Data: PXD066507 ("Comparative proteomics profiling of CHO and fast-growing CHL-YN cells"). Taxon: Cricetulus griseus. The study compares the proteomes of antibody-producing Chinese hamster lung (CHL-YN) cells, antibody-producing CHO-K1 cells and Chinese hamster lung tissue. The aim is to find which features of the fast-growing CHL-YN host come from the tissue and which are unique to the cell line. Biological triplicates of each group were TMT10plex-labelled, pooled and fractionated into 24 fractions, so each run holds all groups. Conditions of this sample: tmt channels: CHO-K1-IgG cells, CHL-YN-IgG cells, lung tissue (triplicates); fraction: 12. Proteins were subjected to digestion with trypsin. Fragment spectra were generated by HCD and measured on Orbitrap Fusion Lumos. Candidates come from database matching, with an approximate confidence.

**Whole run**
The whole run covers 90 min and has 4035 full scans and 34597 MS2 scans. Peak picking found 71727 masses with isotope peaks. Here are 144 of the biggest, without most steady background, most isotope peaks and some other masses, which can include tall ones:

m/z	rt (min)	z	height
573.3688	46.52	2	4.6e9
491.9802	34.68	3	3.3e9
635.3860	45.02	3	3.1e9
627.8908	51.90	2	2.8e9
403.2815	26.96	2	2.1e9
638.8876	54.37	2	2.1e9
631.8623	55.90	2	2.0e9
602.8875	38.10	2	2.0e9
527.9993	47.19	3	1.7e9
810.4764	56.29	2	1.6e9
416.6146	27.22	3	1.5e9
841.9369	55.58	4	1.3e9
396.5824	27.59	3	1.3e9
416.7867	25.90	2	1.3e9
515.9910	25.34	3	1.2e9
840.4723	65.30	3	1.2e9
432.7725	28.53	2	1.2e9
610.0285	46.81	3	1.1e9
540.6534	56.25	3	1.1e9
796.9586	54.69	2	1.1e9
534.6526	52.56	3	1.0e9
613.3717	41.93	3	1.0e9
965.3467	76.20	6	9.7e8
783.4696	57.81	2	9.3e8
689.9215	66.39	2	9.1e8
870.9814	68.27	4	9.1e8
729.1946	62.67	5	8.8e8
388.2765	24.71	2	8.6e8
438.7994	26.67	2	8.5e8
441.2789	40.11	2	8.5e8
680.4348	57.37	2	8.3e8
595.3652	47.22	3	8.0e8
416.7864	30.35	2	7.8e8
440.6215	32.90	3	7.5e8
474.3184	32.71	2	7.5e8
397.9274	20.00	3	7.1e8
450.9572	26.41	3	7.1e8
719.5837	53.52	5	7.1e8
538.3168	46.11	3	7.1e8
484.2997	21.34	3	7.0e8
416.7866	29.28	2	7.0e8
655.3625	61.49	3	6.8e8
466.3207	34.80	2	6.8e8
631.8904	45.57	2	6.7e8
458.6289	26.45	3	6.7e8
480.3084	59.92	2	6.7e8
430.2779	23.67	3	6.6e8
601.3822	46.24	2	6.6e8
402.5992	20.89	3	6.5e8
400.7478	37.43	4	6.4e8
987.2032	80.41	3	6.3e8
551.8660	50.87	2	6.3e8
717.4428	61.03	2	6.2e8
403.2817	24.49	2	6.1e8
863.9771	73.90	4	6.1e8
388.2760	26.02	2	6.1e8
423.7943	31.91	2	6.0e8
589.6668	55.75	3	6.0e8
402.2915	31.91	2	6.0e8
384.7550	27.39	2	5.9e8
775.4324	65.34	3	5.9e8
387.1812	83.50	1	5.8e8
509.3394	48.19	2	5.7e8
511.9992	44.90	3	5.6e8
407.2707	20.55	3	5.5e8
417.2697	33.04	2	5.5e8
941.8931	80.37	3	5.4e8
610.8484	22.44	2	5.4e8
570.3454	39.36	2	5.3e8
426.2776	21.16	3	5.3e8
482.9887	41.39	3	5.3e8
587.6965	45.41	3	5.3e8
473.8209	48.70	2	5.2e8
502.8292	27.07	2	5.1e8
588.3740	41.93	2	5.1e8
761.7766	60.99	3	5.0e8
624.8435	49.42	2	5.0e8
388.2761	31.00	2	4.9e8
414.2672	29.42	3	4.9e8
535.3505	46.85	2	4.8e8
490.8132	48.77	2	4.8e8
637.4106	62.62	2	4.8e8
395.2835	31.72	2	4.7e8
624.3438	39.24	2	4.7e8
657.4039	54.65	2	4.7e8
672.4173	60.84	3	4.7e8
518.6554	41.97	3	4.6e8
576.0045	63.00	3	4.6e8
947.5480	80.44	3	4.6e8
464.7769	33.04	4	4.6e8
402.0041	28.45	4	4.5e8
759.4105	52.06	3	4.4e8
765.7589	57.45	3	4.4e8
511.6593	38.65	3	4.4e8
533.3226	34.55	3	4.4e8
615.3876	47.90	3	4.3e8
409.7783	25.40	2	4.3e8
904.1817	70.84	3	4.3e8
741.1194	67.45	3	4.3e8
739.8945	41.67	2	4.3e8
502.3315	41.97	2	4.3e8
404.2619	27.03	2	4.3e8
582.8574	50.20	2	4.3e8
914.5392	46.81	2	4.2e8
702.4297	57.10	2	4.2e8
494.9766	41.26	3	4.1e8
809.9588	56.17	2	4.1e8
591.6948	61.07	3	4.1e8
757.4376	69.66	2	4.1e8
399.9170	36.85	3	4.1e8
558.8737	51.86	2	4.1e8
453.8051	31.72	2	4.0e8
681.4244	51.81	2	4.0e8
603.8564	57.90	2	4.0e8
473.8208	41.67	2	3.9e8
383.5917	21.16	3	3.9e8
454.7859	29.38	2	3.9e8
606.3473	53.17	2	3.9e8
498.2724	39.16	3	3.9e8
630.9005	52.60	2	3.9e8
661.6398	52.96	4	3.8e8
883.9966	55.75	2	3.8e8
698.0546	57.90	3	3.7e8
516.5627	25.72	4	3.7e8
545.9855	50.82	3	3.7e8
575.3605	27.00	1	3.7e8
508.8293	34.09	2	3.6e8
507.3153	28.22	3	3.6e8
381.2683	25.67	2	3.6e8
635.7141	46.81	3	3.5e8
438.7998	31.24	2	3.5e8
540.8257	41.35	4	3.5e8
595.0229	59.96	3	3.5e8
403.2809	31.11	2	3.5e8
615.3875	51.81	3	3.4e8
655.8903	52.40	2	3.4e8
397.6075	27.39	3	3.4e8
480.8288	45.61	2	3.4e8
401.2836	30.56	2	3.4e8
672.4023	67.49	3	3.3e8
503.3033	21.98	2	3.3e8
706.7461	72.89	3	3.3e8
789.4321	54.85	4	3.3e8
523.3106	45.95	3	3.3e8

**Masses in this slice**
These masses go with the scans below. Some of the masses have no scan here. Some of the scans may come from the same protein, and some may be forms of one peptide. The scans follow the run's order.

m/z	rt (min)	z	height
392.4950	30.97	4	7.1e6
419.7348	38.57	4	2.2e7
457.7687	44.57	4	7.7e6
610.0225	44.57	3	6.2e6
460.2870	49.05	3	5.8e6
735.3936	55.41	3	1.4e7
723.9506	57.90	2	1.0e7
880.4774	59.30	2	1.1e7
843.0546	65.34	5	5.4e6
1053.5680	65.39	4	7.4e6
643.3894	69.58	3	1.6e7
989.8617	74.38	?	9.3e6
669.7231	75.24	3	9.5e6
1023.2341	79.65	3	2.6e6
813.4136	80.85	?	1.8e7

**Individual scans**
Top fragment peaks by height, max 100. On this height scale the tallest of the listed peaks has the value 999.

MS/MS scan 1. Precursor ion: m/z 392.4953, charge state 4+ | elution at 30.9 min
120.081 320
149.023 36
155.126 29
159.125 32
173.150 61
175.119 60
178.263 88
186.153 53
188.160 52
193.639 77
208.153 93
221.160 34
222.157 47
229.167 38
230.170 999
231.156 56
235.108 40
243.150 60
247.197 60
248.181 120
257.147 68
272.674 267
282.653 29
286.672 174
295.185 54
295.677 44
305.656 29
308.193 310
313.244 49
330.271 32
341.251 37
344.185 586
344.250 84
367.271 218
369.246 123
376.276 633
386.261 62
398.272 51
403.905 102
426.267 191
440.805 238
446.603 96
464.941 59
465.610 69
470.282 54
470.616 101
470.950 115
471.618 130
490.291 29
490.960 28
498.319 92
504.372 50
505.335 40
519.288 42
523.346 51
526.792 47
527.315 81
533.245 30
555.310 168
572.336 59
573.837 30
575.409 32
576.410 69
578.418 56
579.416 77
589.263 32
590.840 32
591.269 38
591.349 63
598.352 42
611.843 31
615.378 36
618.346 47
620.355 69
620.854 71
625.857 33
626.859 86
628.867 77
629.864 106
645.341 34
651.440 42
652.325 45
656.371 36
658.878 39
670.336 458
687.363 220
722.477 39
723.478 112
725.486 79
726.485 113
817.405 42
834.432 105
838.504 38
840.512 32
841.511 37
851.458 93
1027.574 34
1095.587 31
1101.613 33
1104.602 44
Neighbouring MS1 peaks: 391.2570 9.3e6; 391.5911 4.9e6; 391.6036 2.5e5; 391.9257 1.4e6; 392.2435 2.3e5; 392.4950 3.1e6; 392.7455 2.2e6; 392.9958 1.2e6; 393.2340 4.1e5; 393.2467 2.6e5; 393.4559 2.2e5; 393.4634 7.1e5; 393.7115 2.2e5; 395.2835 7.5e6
Putative peptide: [+229.1629]-RGEDFK[+229.1629]K[+229.1629] [almost certain]
Ions assigned: 230.170 tag ion, 376.276 y1, 344.185 b4++, 670.336 b4-NH3, 120.081 immonium F, 440.805 y3++, 687.363 b4, 367.271 y2++, 426.267 b2-NH3, 286.672 b3++, 555.310 b3-NH3, 834.432 b5, 498.319 y4++, 193.639 b1++, 591.349 y6++, 572.336 b3, 817.405 b5-NH3

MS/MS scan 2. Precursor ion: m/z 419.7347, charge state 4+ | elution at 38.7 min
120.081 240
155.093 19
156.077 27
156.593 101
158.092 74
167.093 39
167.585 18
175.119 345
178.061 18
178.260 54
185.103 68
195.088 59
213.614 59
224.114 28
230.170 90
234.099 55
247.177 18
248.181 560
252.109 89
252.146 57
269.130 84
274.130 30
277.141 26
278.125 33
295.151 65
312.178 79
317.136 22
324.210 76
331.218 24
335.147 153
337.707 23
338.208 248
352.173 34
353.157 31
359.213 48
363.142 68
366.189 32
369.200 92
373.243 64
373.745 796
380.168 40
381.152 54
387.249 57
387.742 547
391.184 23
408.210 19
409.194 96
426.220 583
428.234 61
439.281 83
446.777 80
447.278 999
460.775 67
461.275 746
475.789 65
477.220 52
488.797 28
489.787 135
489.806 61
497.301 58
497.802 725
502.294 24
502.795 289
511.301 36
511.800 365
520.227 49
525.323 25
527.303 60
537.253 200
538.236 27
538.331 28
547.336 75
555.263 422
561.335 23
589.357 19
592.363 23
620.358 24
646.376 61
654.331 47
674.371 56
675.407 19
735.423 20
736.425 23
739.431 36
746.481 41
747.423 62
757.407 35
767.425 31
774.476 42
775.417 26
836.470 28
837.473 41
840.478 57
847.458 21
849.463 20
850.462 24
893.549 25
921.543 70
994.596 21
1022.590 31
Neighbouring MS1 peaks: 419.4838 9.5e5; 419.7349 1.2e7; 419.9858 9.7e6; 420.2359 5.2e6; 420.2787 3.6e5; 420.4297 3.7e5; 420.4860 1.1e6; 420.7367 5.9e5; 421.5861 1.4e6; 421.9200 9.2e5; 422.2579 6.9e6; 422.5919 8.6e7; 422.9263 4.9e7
Putative peptide: unassigned

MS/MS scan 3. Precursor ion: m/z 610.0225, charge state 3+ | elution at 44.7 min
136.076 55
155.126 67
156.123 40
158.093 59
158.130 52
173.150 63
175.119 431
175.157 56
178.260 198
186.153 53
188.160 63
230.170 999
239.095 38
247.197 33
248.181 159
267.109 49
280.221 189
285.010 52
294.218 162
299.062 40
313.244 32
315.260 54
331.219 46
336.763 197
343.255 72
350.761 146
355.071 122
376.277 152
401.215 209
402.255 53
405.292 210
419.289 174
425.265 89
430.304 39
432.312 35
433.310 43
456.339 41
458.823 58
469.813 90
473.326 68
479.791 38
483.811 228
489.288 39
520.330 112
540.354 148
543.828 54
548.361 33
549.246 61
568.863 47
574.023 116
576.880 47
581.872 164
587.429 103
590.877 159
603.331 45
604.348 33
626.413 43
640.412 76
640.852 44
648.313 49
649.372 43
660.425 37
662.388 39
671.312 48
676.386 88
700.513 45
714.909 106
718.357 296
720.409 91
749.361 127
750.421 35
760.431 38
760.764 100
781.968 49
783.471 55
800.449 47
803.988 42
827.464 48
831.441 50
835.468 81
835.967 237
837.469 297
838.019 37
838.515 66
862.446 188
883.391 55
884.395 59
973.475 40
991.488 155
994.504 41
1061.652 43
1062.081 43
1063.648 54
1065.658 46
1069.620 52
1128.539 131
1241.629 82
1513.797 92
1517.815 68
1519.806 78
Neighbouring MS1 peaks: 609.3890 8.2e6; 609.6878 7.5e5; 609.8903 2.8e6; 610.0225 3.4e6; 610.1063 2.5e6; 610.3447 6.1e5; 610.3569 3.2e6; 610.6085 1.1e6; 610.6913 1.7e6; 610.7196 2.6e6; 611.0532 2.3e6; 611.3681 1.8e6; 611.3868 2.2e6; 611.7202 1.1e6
Putative peptide: [+229.1629]-K[+229.1629]LHELTVMQDR [almost certain]
Ions assigned: 230.170 tag ion, 175.119 y1, 483.811 b4++, 862.446 y7, 419.289 b3++, 581.872 b6-H2O++, 294.218 b1++, 590.877 b6++, 991.488 y8, 540.354 b5++, 350.761 b2++, 1128.539 y9, 749.361 y6, 587.429 b1, 1241.629 y10, 640.412 b7++, 549.246 y4, 158.093 y1-NH3, 648.313 y5, 700.513 b2, 973.475 y8-H2O, 604.348 parent-NH3+++

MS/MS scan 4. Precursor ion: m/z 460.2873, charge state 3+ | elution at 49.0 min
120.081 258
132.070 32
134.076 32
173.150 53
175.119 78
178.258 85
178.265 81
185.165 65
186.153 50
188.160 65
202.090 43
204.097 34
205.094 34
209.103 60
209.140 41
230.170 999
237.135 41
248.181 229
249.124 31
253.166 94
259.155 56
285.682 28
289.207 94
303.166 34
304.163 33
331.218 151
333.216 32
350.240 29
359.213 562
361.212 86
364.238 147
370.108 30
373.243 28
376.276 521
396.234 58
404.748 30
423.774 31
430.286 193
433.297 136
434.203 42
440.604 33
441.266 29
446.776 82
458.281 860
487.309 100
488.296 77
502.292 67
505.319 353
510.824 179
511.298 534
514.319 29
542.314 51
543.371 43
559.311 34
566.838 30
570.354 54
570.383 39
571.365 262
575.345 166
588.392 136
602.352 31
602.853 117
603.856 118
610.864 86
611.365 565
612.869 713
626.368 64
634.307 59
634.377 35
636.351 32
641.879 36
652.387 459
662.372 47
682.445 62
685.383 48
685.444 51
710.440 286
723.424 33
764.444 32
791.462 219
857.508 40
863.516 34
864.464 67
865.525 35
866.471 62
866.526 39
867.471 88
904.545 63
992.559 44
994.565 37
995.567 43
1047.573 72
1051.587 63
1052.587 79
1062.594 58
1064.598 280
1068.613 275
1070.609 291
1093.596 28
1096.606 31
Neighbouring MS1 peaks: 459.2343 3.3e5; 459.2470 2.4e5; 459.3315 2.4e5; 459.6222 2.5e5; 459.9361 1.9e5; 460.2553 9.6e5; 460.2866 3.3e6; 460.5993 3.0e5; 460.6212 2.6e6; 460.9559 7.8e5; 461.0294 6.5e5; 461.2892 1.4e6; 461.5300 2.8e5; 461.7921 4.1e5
Putative peptide: [+229.1629]-EVIRFEK[+229.1629] [almost certain]
Ions assigned: 230.170 tag ion, 458.281 b2, 359.213 b1, 376.276 y1, 652.387 y3, 505.319 y2, 710.440 b4-NH3, 571.365 b3, 120.081 immonium F, 791.462 y4-NH3, 430.286 a2, 510.824 y6++, 331.218 a1, 364.238 b4++, 487.309 y2-H2O, 253.166 y2++, 488.296 y2-NH3, 502.292 b6++, 904.545 y5-NH3, 396.234 y4-NH3++, 543.371 a3, 857.508 b5-NH3, 634.377 y3-H2O, 404.748 y4++

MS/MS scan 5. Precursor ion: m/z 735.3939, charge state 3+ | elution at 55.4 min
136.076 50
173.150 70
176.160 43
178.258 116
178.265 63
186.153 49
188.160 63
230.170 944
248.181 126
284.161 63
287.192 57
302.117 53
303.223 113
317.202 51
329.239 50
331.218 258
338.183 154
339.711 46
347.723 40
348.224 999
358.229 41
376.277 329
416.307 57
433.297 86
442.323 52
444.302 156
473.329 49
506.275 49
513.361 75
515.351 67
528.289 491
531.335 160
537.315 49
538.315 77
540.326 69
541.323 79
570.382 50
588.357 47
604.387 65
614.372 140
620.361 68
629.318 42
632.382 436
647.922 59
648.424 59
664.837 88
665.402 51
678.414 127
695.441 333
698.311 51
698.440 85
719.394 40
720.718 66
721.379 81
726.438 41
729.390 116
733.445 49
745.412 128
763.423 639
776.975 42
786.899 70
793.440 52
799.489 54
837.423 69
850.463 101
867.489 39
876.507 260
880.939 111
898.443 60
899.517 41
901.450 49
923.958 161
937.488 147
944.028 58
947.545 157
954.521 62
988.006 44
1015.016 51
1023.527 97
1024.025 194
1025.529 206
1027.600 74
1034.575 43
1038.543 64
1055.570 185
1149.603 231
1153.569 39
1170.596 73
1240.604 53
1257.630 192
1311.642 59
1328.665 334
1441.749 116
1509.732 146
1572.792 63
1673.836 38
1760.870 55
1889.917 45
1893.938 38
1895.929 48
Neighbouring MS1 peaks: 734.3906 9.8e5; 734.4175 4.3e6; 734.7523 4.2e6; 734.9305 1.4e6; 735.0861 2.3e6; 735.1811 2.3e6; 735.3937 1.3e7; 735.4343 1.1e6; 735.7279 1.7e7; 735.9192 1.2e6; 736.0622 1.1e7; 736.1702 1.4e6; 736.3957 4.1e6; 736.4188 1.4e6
Putative peptide: [+229.1629]-TLSTMIASDTSGDYRK[+229.1629] [almost certain]
Ions assigned: 348.224 y3++, 230.170 tag ion, 763.423 b5, 528.289 y7++, 632.382 b4, 1328.665 y10, 695.441 y3, 376.277 y1, 876.507 b6, 331.218 b1, 1149.603 b9, 1257.630 y9, 1055.570 y7, 531.335 b3, 947.545 b7, 444.302 b2, 937.488 y15++, 1509.732 b13, 614.372 b4-H2O, 745.412 b5-H2O, 678.414 y3-NH3, 729.390 parent-H2O+++, 1441.749 y11, 303.223 a1, 880.939 y14++, 850.463 y5-NH3, 664.837 y10++, 721.379 y11++, 1170.596 y8, 786.899 y12++, 837.423 y13++, 515.351 y2-NH3, 604.387 a4, 1038.543 y7-NH3, 1572.792 y12, 954.521 y6, 1311.642 y10-NH3, 416.307 a2, 1760.870 y14, 1240.604 y9-NH3, 793.440 y4-NH3, 136.076 immonium Y, 339.711 y3-NH3++, 1034.575 b8, 629.318 y9++, 1153.569 y8-NH3, 867.489 y5, 1673.836 y13

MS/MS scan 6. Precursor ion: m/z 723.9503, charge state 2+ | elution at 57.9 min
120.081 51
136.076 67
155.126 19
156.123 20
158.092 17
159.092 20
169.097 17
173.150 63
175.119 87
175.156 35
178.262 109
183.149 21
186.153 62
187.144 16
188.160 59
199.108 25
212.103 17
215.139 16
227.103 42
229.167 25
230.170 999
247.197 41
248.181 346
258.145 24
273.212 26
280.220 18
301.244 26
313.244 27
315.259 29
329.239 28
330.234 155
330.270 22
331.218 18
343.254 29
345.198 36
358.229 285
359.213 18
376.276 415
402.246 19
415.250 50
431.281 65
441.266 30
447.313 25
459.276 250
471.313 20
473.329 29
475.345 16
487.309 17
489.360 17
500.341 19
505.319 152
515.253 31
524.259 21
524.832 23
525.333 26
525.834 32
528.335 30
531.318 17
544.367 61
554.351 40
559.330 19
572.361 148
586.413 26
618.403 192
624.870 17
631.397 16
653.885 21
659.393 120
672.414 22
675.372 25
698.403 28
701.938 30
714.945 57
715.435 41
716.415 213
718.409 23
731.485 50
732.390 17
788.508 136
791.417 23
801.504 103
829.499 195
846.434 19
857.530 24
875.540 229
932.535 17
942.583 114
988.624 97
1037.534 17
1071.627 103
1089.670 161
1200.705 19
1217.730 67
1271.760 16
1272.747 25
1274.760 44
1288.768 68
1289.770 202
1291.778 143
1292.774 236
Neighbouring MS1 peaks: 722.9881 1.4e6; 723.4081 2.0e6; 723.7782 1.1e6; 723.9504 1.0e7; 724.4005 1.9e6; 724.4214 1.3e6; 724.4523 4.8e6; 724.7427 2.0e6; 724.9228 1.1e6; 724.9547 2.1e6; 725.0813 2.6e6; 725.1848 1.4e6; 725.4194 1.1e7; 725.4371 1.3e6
Putative peptide: [+229.1629]-QTISGILEK[+229.1629] [almost certain]
Ions assigned: 230.170 tag ion, 376.276 y1, 358.229 b1, 459.276 b2, 875.540 y6, 716.415 b5, 829.499 b6, 618.403 y3, 1089.670 y8, 330.234 a1, 505.319 y2, 572.361 b3, 788.508 y5, 659.393 b4, 942.583 b7, 801.504 a6, 1071.627 b8, 988.624 y7, 431.281 a2, 544.367 a3, 714.945 parent-H2O++, 731.485 y4, 715.435 parent-NH3++, 554.351 b3-H2O, 441.266 b2-H2O, 698.403 b5-H2O, 258.145 int(ISG), 857.530 y6-H2O, 487.309 y2-H2O, 215.139 int(TI), 187.144 int(TI-CO), 631.397 a4

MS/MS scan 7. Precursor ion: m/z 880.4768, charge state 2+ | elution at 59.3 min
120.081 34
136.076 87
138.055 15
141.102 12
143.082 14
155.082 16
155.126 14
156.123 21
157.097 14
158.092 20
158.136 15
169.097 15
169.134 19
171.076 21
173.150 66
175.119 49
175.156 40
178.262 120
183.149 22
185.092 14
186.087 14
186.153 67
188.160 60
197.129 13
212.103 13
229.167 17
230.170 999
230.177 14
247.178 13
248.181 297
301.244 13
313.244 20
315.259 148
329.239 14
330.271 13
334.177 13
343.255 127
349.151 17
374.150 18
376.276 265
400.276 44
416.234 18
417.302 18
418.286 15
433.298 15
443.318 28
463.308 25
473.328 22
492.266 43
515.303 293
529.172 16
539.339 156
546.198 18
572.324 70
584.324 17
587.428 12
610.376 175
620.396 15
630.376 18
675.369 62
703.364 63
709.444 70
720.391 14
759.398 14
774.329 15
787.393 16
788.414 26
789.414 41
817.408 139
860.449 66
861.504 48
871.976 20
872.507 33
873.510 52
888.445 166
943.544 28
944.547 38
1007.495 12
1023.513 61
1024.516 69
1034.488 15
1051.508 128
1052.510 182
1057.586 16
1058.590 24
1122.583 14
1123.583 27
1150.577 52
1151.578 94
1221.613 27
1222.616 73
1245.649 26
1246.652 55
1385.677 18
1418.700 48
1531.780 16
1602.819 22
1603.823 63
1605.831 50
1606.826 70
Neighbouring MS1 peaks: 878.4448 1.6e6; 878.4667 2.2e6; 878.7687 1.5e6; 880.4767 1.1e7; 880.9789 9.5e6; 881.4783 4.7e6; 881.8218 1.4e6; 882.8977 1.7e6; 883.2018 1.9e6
Putative peptide: [+229.1629]-IGDGMNAYVAYK[+229.1629] [almost certain]
Ions assigned: 230.170 tag ion, 515.303 b3, 376.276 y1, 610.376 y3, 888.445 b7, 539.339 y2, 315.259 a1, 817.408 b6, 1051.508 b8, 343.255 b1, 136.076 immonium Y, 709.444 y4, 572.324 b4, 1024.516 a8 isotope, 860.449 a7, 703.364 b5, 675.369 a5, 1023.513 a8, 1150.577 b9, 400.276 b2, 789.414 a6, 872.507 y5, 943.544 y6, 1221.613 b10, 1245.649 y9, 374.150 int(GMNA), 349.151 int(NAY), 1057.586 y7, 1034.488 b8-NH3, 1122.583 a9, 334.177 int(AYV)

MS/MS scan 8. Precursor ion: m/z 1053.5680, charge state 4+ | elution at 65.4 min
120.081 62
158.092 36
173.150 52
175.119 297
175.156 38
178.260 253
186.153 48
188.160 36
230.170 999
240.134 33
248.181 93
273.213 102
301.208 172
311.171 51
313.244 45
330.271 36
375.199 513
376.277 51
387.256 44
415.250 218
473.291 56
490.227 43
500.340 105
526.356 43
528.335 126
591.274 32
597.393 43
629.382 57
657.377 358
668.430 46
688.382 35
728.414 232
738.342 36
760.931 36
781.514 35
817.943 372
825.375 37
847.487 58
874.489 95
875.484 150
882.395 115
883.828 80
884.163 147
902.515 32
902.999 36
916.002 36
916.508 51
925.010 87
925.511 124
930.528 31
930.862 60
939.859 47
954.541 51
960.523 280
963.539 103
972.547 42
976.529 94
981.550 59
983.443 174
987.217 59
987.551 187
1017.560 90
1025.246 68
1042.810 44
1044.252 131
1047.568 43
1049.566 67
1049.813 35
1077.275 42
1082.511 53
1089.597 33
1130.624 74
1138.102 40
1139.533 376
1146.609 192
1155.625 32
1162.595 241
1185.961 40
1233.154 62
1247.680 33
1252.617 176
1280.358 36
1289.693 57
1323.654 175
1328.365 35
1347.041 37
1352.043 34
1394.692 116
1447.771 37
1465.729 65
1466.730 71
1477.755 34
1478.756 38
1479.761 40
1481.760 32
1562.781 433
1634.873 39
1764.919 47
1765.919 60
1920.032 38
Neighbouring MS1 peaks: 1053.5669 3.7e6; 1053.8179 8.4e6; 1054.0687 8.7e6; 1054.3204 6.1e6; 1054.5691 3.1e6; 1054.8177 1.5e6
Putative peptide: [+229.1629]-ANLEAFTADK[+229.1629]DITITNDK[+229.1629]PAAAIGVTGSFTDAER [almost certain]
Ions assigned: 230.170 tag ion, 375.199 y3, 1562.781 y16, 1139.533 y11, 817.943 b11++, 657.377 b4, 175.119 y1, 960.523 y17++, 1162.595 b9, 728.414 b5, 415.250 b2, 1146.609 b17++, 987.551 b22+++ isotope, 1252.617 y12, 1323.654 y13, 983.443 y9, 301.208 b1, 875.484 b6, 884.163 b18+++ isotope, 528.335 b3, 925.511 b13++ isotope, 1394.692 y14, 882.395 y8, 500.340 a3, 963.539 b21+++, 273.213 a1, 874.489 b12++, 976.529 b7, 925.010 b13++, 883.828 b18+++, 1466.730 y15 isotope, 1465.729 y15, 120.081 immonium F, 981.550 b14++, 987.217 b22+++, 847.487 a6, 629.382 a4, 473.291 int(DK[+229.1629]), 1082.511 y10, 311.171 int(PAAA), 916.508 b13-H2O++ isotope, 939.859 b20+++, 387.256 a2, 1047.568 b8, 526.356 int(K[+229.1629]PA), 597.393 int(K[+229.1629]PAA), 490.227 y4, 972.547 b14-H2O++, 1138.102 b17-NH3++, 1634.873 b11, 1920.032 y17, 825.375 y7, 916.002 b13-H2O++, 158.092 y1-NH3, 738.342 y6, 688.382 int(TNDK[+229.1629]), 240.134 int(PAA), 591.274 y5

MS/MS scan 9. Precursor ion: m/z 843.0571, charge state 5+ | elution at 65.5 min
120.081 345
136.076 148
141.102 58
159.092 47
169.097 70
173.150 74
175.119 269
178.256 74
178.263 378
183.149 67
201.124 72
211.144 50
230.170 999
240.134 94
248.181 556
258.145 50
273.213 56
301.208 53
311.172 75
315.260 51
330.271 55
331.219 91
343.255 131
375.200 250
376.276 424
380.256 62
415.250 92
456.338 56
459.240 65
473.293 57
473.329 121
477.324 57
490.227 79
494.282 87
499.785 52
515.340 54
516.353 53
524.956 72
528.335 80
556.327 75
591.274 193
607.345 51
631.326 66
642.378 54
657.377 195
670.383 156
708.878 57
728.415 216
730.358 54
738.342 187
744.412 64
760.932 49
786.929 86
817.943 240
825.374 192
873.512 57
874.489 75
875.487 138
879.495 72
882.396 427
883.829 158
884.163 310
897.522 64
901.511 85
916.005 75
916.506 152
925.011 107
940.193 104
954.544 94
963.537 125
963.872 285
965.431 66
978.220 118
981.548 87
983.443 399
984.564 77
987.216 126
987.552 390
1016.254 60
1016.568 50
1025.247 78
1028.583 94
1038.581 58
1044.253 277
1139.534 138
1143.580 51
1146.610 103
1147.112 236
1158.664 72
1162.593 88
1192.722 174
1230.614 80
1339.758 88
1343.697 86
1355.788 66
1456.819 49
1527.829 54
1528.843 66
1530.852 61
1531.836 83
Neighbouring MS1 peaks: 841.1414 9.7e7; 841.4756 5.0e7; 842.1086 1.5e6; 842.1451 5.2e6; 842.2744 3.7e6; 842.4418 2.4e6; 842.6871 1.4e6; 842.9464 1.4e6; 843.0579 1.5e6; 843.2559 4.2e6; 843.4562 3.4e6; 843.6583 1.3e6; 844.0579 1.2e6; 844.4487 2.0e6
The same neutral mass as scan 8, in a different charge state and at about the same time. Recurring here: that scan's y3, y4, y5, y6, y7, y8, y9 and y11.
Putative peptide: [+229.1629]-ANLEAFTADK[+229.1629]DITITNDK[+229.1629]PAAAIGVTGSFTDAER [almost certain]
Ions assigned: 230.170 tag ion, 882.396 y8, 983.443 y9, 987.552 b22+++ isotope, 120.081 immonium F, 884.163 b18+++ isotope, 963.872 b21+++ isotope, 175.119 y1, 375.200 y3, 817.943 b11++, 1147.112 b17++ isotope, 728.415 b5, 657.377 b4, 591.274 y5, 825.374 y7, 738.342 y6, 883.829 b18+++, 916.506 b13-H2O++ isotope, 1139.534 y11, 875.487 b6, 987.216 b22+++, 963.537 b21+++, 925.011 b13++, 1146.610 b17++, 240.134 int(PAA), 415.250 b2, 1162.593 b9, 981.548 b14++, 528.335 b3, 490.227 y4, 916.005 b13-H2O++, 311.172 int(PAAA), 874.489 b12++, 965.431 y9-H2O, 273.213 a1, 301.208 b1, 258.145 int(GVT)

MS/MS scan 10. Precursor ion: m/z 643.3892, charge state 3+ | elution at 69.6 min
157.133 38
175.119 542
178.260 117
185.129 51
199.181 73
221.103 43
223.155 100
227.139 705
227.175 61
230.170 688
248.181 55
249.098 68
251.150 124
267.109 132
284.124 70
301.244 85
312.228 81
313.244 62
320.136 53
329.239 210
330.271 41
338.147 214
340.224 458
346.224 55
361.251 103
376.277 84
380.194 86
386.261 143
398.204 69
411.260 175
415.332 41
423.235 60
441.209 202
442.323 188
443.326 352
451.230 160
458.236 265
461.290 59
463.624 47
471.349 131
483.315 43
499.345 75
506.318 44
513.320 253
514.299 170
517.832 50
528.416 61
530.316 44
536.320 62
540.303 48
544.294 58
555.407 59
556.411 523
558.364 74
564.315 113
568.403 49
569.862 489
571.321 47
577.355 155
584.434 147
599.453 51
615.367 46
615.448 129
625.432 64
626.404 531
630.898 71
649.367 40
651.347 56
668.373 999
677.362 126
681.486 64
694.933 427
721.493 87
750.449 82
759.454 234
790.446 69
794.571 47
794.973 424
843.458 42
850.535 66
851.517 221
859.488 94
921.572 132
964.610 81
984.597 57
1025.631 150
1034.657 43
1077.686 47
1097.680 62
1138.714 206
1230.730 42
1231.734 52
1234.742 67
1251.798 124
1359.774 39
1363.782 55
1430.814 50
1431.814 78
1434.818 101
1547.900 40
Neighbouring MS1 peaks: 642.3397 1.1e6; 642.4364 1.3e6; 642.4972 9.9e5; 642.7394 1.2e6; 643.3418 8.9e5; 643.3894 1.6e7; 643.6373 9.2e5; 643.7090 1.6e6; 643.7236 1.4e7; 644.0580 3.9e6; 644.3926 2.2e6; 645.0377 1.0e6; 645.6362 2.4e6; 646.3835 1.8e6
Putative peptide: [+42.0106]-ALLAEHLLK[+229.1629]PLPADR [almost certain]
Ions assigned: 668.373 y6, 227.139 b2, 230.170 tag ion, 175.119 y1, 626.404 y9++, 569.862 y8++, 340.224 b3, 694.933 y10++, 794.973 y12++, 458.236 y4, 513.320 y7++, 759.454 y11++, 851.517 y13++, 338.147 int(AEH), 1138.714 y8, 441.209 y4-NH3, 411.260 b4, 451.230 int(LAEH), 1025.631 y7, 584.434 int(LLK[+229.1629]), 267.109 int(EH), 471.349 int(LK[+229.1629]), 677.362 b6, 251.150 int(HL), 1251.798 y9, 223.155 int(HL-CO), 721.493 int(HLLK[+229.1629]), 380.194 int(EHL), 750.449 y11-H2O++, 312.228 a3, 199.181 int(LL-CO), 630.898 b9++, 284.124 int(PAD), 790.446 b7, 249.098 int(EH-H2O), 681.486 int(LLK[+229.1629]P), 227.175 int(LL), 651.347 y6-NH3, 320.136 int(AEH-H2O), 185.129 int(LA), 568.403 int(LK[+229.1629]P), 540.303 b5, 571.321 y5, 530.316 y12+++, 649.367 a6, 157.133 int(LA-CO)

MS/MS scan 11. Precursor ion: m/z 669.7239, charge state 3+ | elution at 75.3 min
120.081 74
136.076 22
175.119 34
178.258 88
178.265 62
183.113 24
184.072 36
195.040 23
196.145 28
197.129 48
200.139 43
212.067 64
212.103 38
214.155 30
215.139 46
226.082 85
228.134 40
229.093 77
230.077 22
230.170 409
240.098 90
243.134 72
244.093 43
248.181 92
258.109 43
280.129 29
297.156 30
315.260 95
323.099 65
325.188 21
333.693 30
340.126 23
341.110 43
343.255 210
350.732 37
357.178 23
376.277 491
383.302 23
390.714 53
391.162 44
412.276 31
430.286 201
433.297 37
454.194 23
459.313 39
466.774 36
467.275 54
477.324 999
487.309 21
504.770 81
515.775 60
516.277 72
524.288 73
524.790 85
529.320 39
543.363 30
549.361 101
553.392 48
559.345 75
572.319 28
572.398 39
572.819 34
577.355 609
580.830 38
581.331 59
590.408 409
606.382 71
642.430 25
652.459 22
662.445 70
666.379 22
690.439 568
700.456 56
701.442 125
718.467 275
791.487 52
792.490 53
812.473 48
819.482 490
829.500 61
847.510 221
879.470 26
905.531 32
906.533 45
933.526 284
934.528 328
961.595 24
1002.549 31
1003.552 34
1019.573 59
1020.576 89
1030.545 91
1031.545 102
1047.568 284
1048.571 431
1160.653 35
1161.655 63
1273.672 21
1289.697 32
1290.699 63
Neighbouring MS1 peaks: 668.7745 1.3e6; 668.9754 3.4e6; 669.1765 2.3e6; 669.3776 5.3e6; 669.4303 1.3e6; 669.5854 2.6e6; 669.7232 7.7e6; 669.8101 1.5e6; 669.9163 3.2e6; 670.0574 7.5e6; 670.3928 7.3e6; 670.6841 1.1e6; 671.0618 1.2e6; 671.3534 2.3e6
Putative peptide: [+229.1629]-ISFLENNLEQLTK[+229.1629] [almost certain]
Ions assigned: 477.324 y2, 577.355 b3, 690.439 b4, 376.277 y1, 819.482 b5, 590.408 y3, 230.170 tag ion, 934.528 b6 isotope, 933.526 b6, 1047.568 b7, 718.467 y4, 847.510 y5, 343.255 b1, 430.286 b2, 701.442 y4-NH3, 1031.545 b7-NH3 isotope, 549.361 a3, 315.260 a1, 1030.545 b7-NH3, 240.098 int(EQ-H2O), 226.082 int(EN-H2O), 229.093 int(NN), 559.345 b3-H2O, 120.081 immonium F, 243.134 int(LE), 662.445 a4, 829.500 y5-H2O, 1019.573 a7, 700.456 y4-H2O, 792.490 a5 isotope, 791.487 a5, 197.129 int(LT-H2O), 215.139 int(LT), 258.109 int(EQ), 200.139 int(NL-CO), 244.093 int(EN), 228.134 int(NL), 572.398 y3-H2O, 459.313 y2-H2O, 350.732 y4-H2O++, 1160.653 b8, 905.531 a6, 1289.697 b9, 412.276 b2-H2O, 357.178 int(LEN)

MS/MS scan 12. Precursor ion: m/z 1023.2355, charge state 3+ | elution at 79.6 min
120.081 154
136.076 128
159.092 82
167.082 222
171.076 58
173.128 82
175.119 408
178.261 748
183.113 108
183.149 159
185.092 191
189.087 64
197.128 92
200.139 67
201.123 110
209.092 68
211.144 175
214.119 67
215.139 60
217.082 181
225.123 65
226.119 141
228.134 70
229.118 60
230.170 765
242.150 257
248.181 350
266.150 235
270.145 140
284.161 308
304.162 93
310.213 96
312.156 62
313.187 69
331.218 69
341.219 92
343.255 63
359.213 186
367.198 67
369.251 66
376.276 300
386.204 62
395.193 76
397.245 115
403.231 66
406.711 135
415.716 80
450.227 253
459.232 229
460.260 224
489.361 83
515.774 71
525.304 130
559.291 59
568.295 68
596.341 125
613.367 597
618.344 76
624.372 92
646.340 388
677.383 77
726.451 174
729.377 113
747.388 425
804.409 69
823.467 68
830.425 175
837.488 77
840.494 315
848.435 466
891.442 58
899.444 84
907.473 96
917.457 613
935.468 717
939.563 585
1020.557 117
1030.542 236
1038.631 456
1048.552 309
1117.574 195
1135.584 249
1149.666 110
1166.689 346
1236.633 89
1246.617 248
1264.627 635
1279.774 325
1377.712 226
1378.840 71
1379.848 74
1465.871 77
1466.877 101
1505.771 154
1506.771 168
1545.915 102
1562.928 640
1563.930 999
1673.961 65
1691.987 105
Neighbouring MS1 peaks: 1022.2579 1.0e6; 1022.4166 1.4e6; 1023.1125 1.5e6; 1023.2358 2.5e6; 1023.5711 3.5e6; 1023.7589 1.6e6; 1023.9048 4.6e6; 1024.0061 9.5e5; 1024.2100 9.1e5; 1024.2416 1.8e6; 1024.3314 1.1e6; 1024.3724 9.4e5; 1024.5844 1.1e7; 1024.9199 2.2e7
Putative peptide: [+229.1629]-ETWTTSISEIQPSVLQVVNLPIVER [almost certain]
Ions assigned: 1563.930 y14 isotope, 230.170 tag ion, 935.468 b6, 1562.928 y14, 1264.627 b9, 917.457 b6-H2O, 613.367 y5, 939.563 y8, 848.435 b5, 1038.631 y9, 747.388 b4, 175.119 y1, 646.340 b3, 1166.689 y10, 1279.774 y11, 840.494 y7, 1048.552 b7, 284.161 int(PSV), 242.150 int(IQ), 1135.584 b8, 1246.617 b9-H2O, 1030.542 b7-H2O, 266.150 int(PSV-H2O), 1377.712 b10, 460.260 b2, 167.082 int(PS-H2O), 1117.574 b8-H2O, 185.092 int(PS), 359.213 b1, 217.082 int(SE), 211.144 int(LP), 830.425 b5-H2O, 726.451 y6, 1506.771 b11 isotope, 183.149 int(LP-CO), 1505.771 b11, 226.119 int(QP), 525.304 int(PSVLQ), 596.341 y5-NH3, 1020.557 a7, 397.245 int(PSVL), 729.377 b4-H2O, 1149.666 y10-NH3, 201.123 int(SI), 183.113 int(SI-H2O), 1466.877 y13 isotope, 310.213 int(PIV), 907.473 a6, 304.162 y2, 341.219 int(VLQ), 624.372 int(PSVLQV), 1236.633 a9, 159.092 immonium W, 173.128 int(SI-CO), 1465.871 y13, 837.488 y15-NH3++, 618.344 a3, 1379.848 y12 isotope, 1378.840 y12, 228.134 int(QV), 313.187 int(VVN), 331.218 a1, 823.467 y7-NH3, 200.139 int(QV-CO), 214.119 int(VN), 403.231 y3, 1673.961 y15-NH3, 189.087 int(TS), 386.204 y3-NH3, 229.118 int(VE), 171.076 int(TS-H2O)

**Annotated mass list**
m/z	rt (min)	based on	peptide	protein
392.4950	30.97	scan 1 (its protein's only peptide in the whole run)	[+229.1629]-RGEDFK[+229.1629]K[+229.1629]	Ubxn4 (rests on one peptide)
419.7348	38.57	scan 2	not assigned	-
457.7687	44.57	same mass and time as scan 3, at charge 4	[+229.1629]-K[+229.1629]LHELTVMQDR	Kinesin-like protein (A0A061IA72)
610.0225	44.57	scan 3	[+229.1629]-K[+229.1629]LHELTVMQDR	Kinesin-like protein (A0A061IA72)
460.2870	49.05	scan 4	[+229.1629]-EVIRFEK[+229.1629]	Snx1
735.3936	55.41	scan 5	[+229.1629]-TLSTMIASDTSGDYRK[+229.1629]	Anxa7
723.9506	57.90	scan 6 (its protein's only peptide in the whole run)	[+229.1629]-QTISGILEK[+229.1629]	Tigar (rests on one peptide)
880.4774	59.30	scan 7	[+229.1629]-IGDGMNAYVAYK[+229.1629]	Snx1
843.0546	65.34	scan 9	[+229.1629]-ANLEAFTADK[+229.1629]DITITNDK[+229.1629]PAAAIGVTGSFTDAER	Kinesin-like protein (A0A061IA72)
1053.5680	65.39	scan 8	[+229.1629]-ANLEAFTADK[+229.1629]DITITNDK[+229.1629]PAAAIGVTGSFTDAER	Kinesin-like protein (A0A061IA72)
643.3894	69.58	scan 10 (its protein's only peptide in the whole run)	[+42.0106]-ALLAEHLLK[+229.1629]PLPADR	Gltp (rests on one peptide)
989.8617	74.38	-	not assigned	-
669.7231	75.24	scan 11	[+229.1629]-ISFLENNLEQLTK[+229.1629]	Kinesin-like protein (A0A061IA72)
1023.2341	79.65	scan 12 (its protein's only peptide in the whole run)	[+229.1629]-ETWTTSISEIQPSVLQVVNLPIVER	Prothrombin (G3GYJ4) (rests on one peptide)
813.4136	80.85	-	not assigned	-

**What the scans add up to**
- Scans 3, 8, 9 and 11: 3 peptides of Kinesin-like protein (H671_3g9463, A0A061IA72). These scans cover residues 385-418, 771-781 and 839-851 of its 970 residues.
- Scans 4 and 7: 2 peptides of Sorting nexin-1 (Snx1, G3H530). These scans cover residues 155-166 and 477-483 of its 522 residues.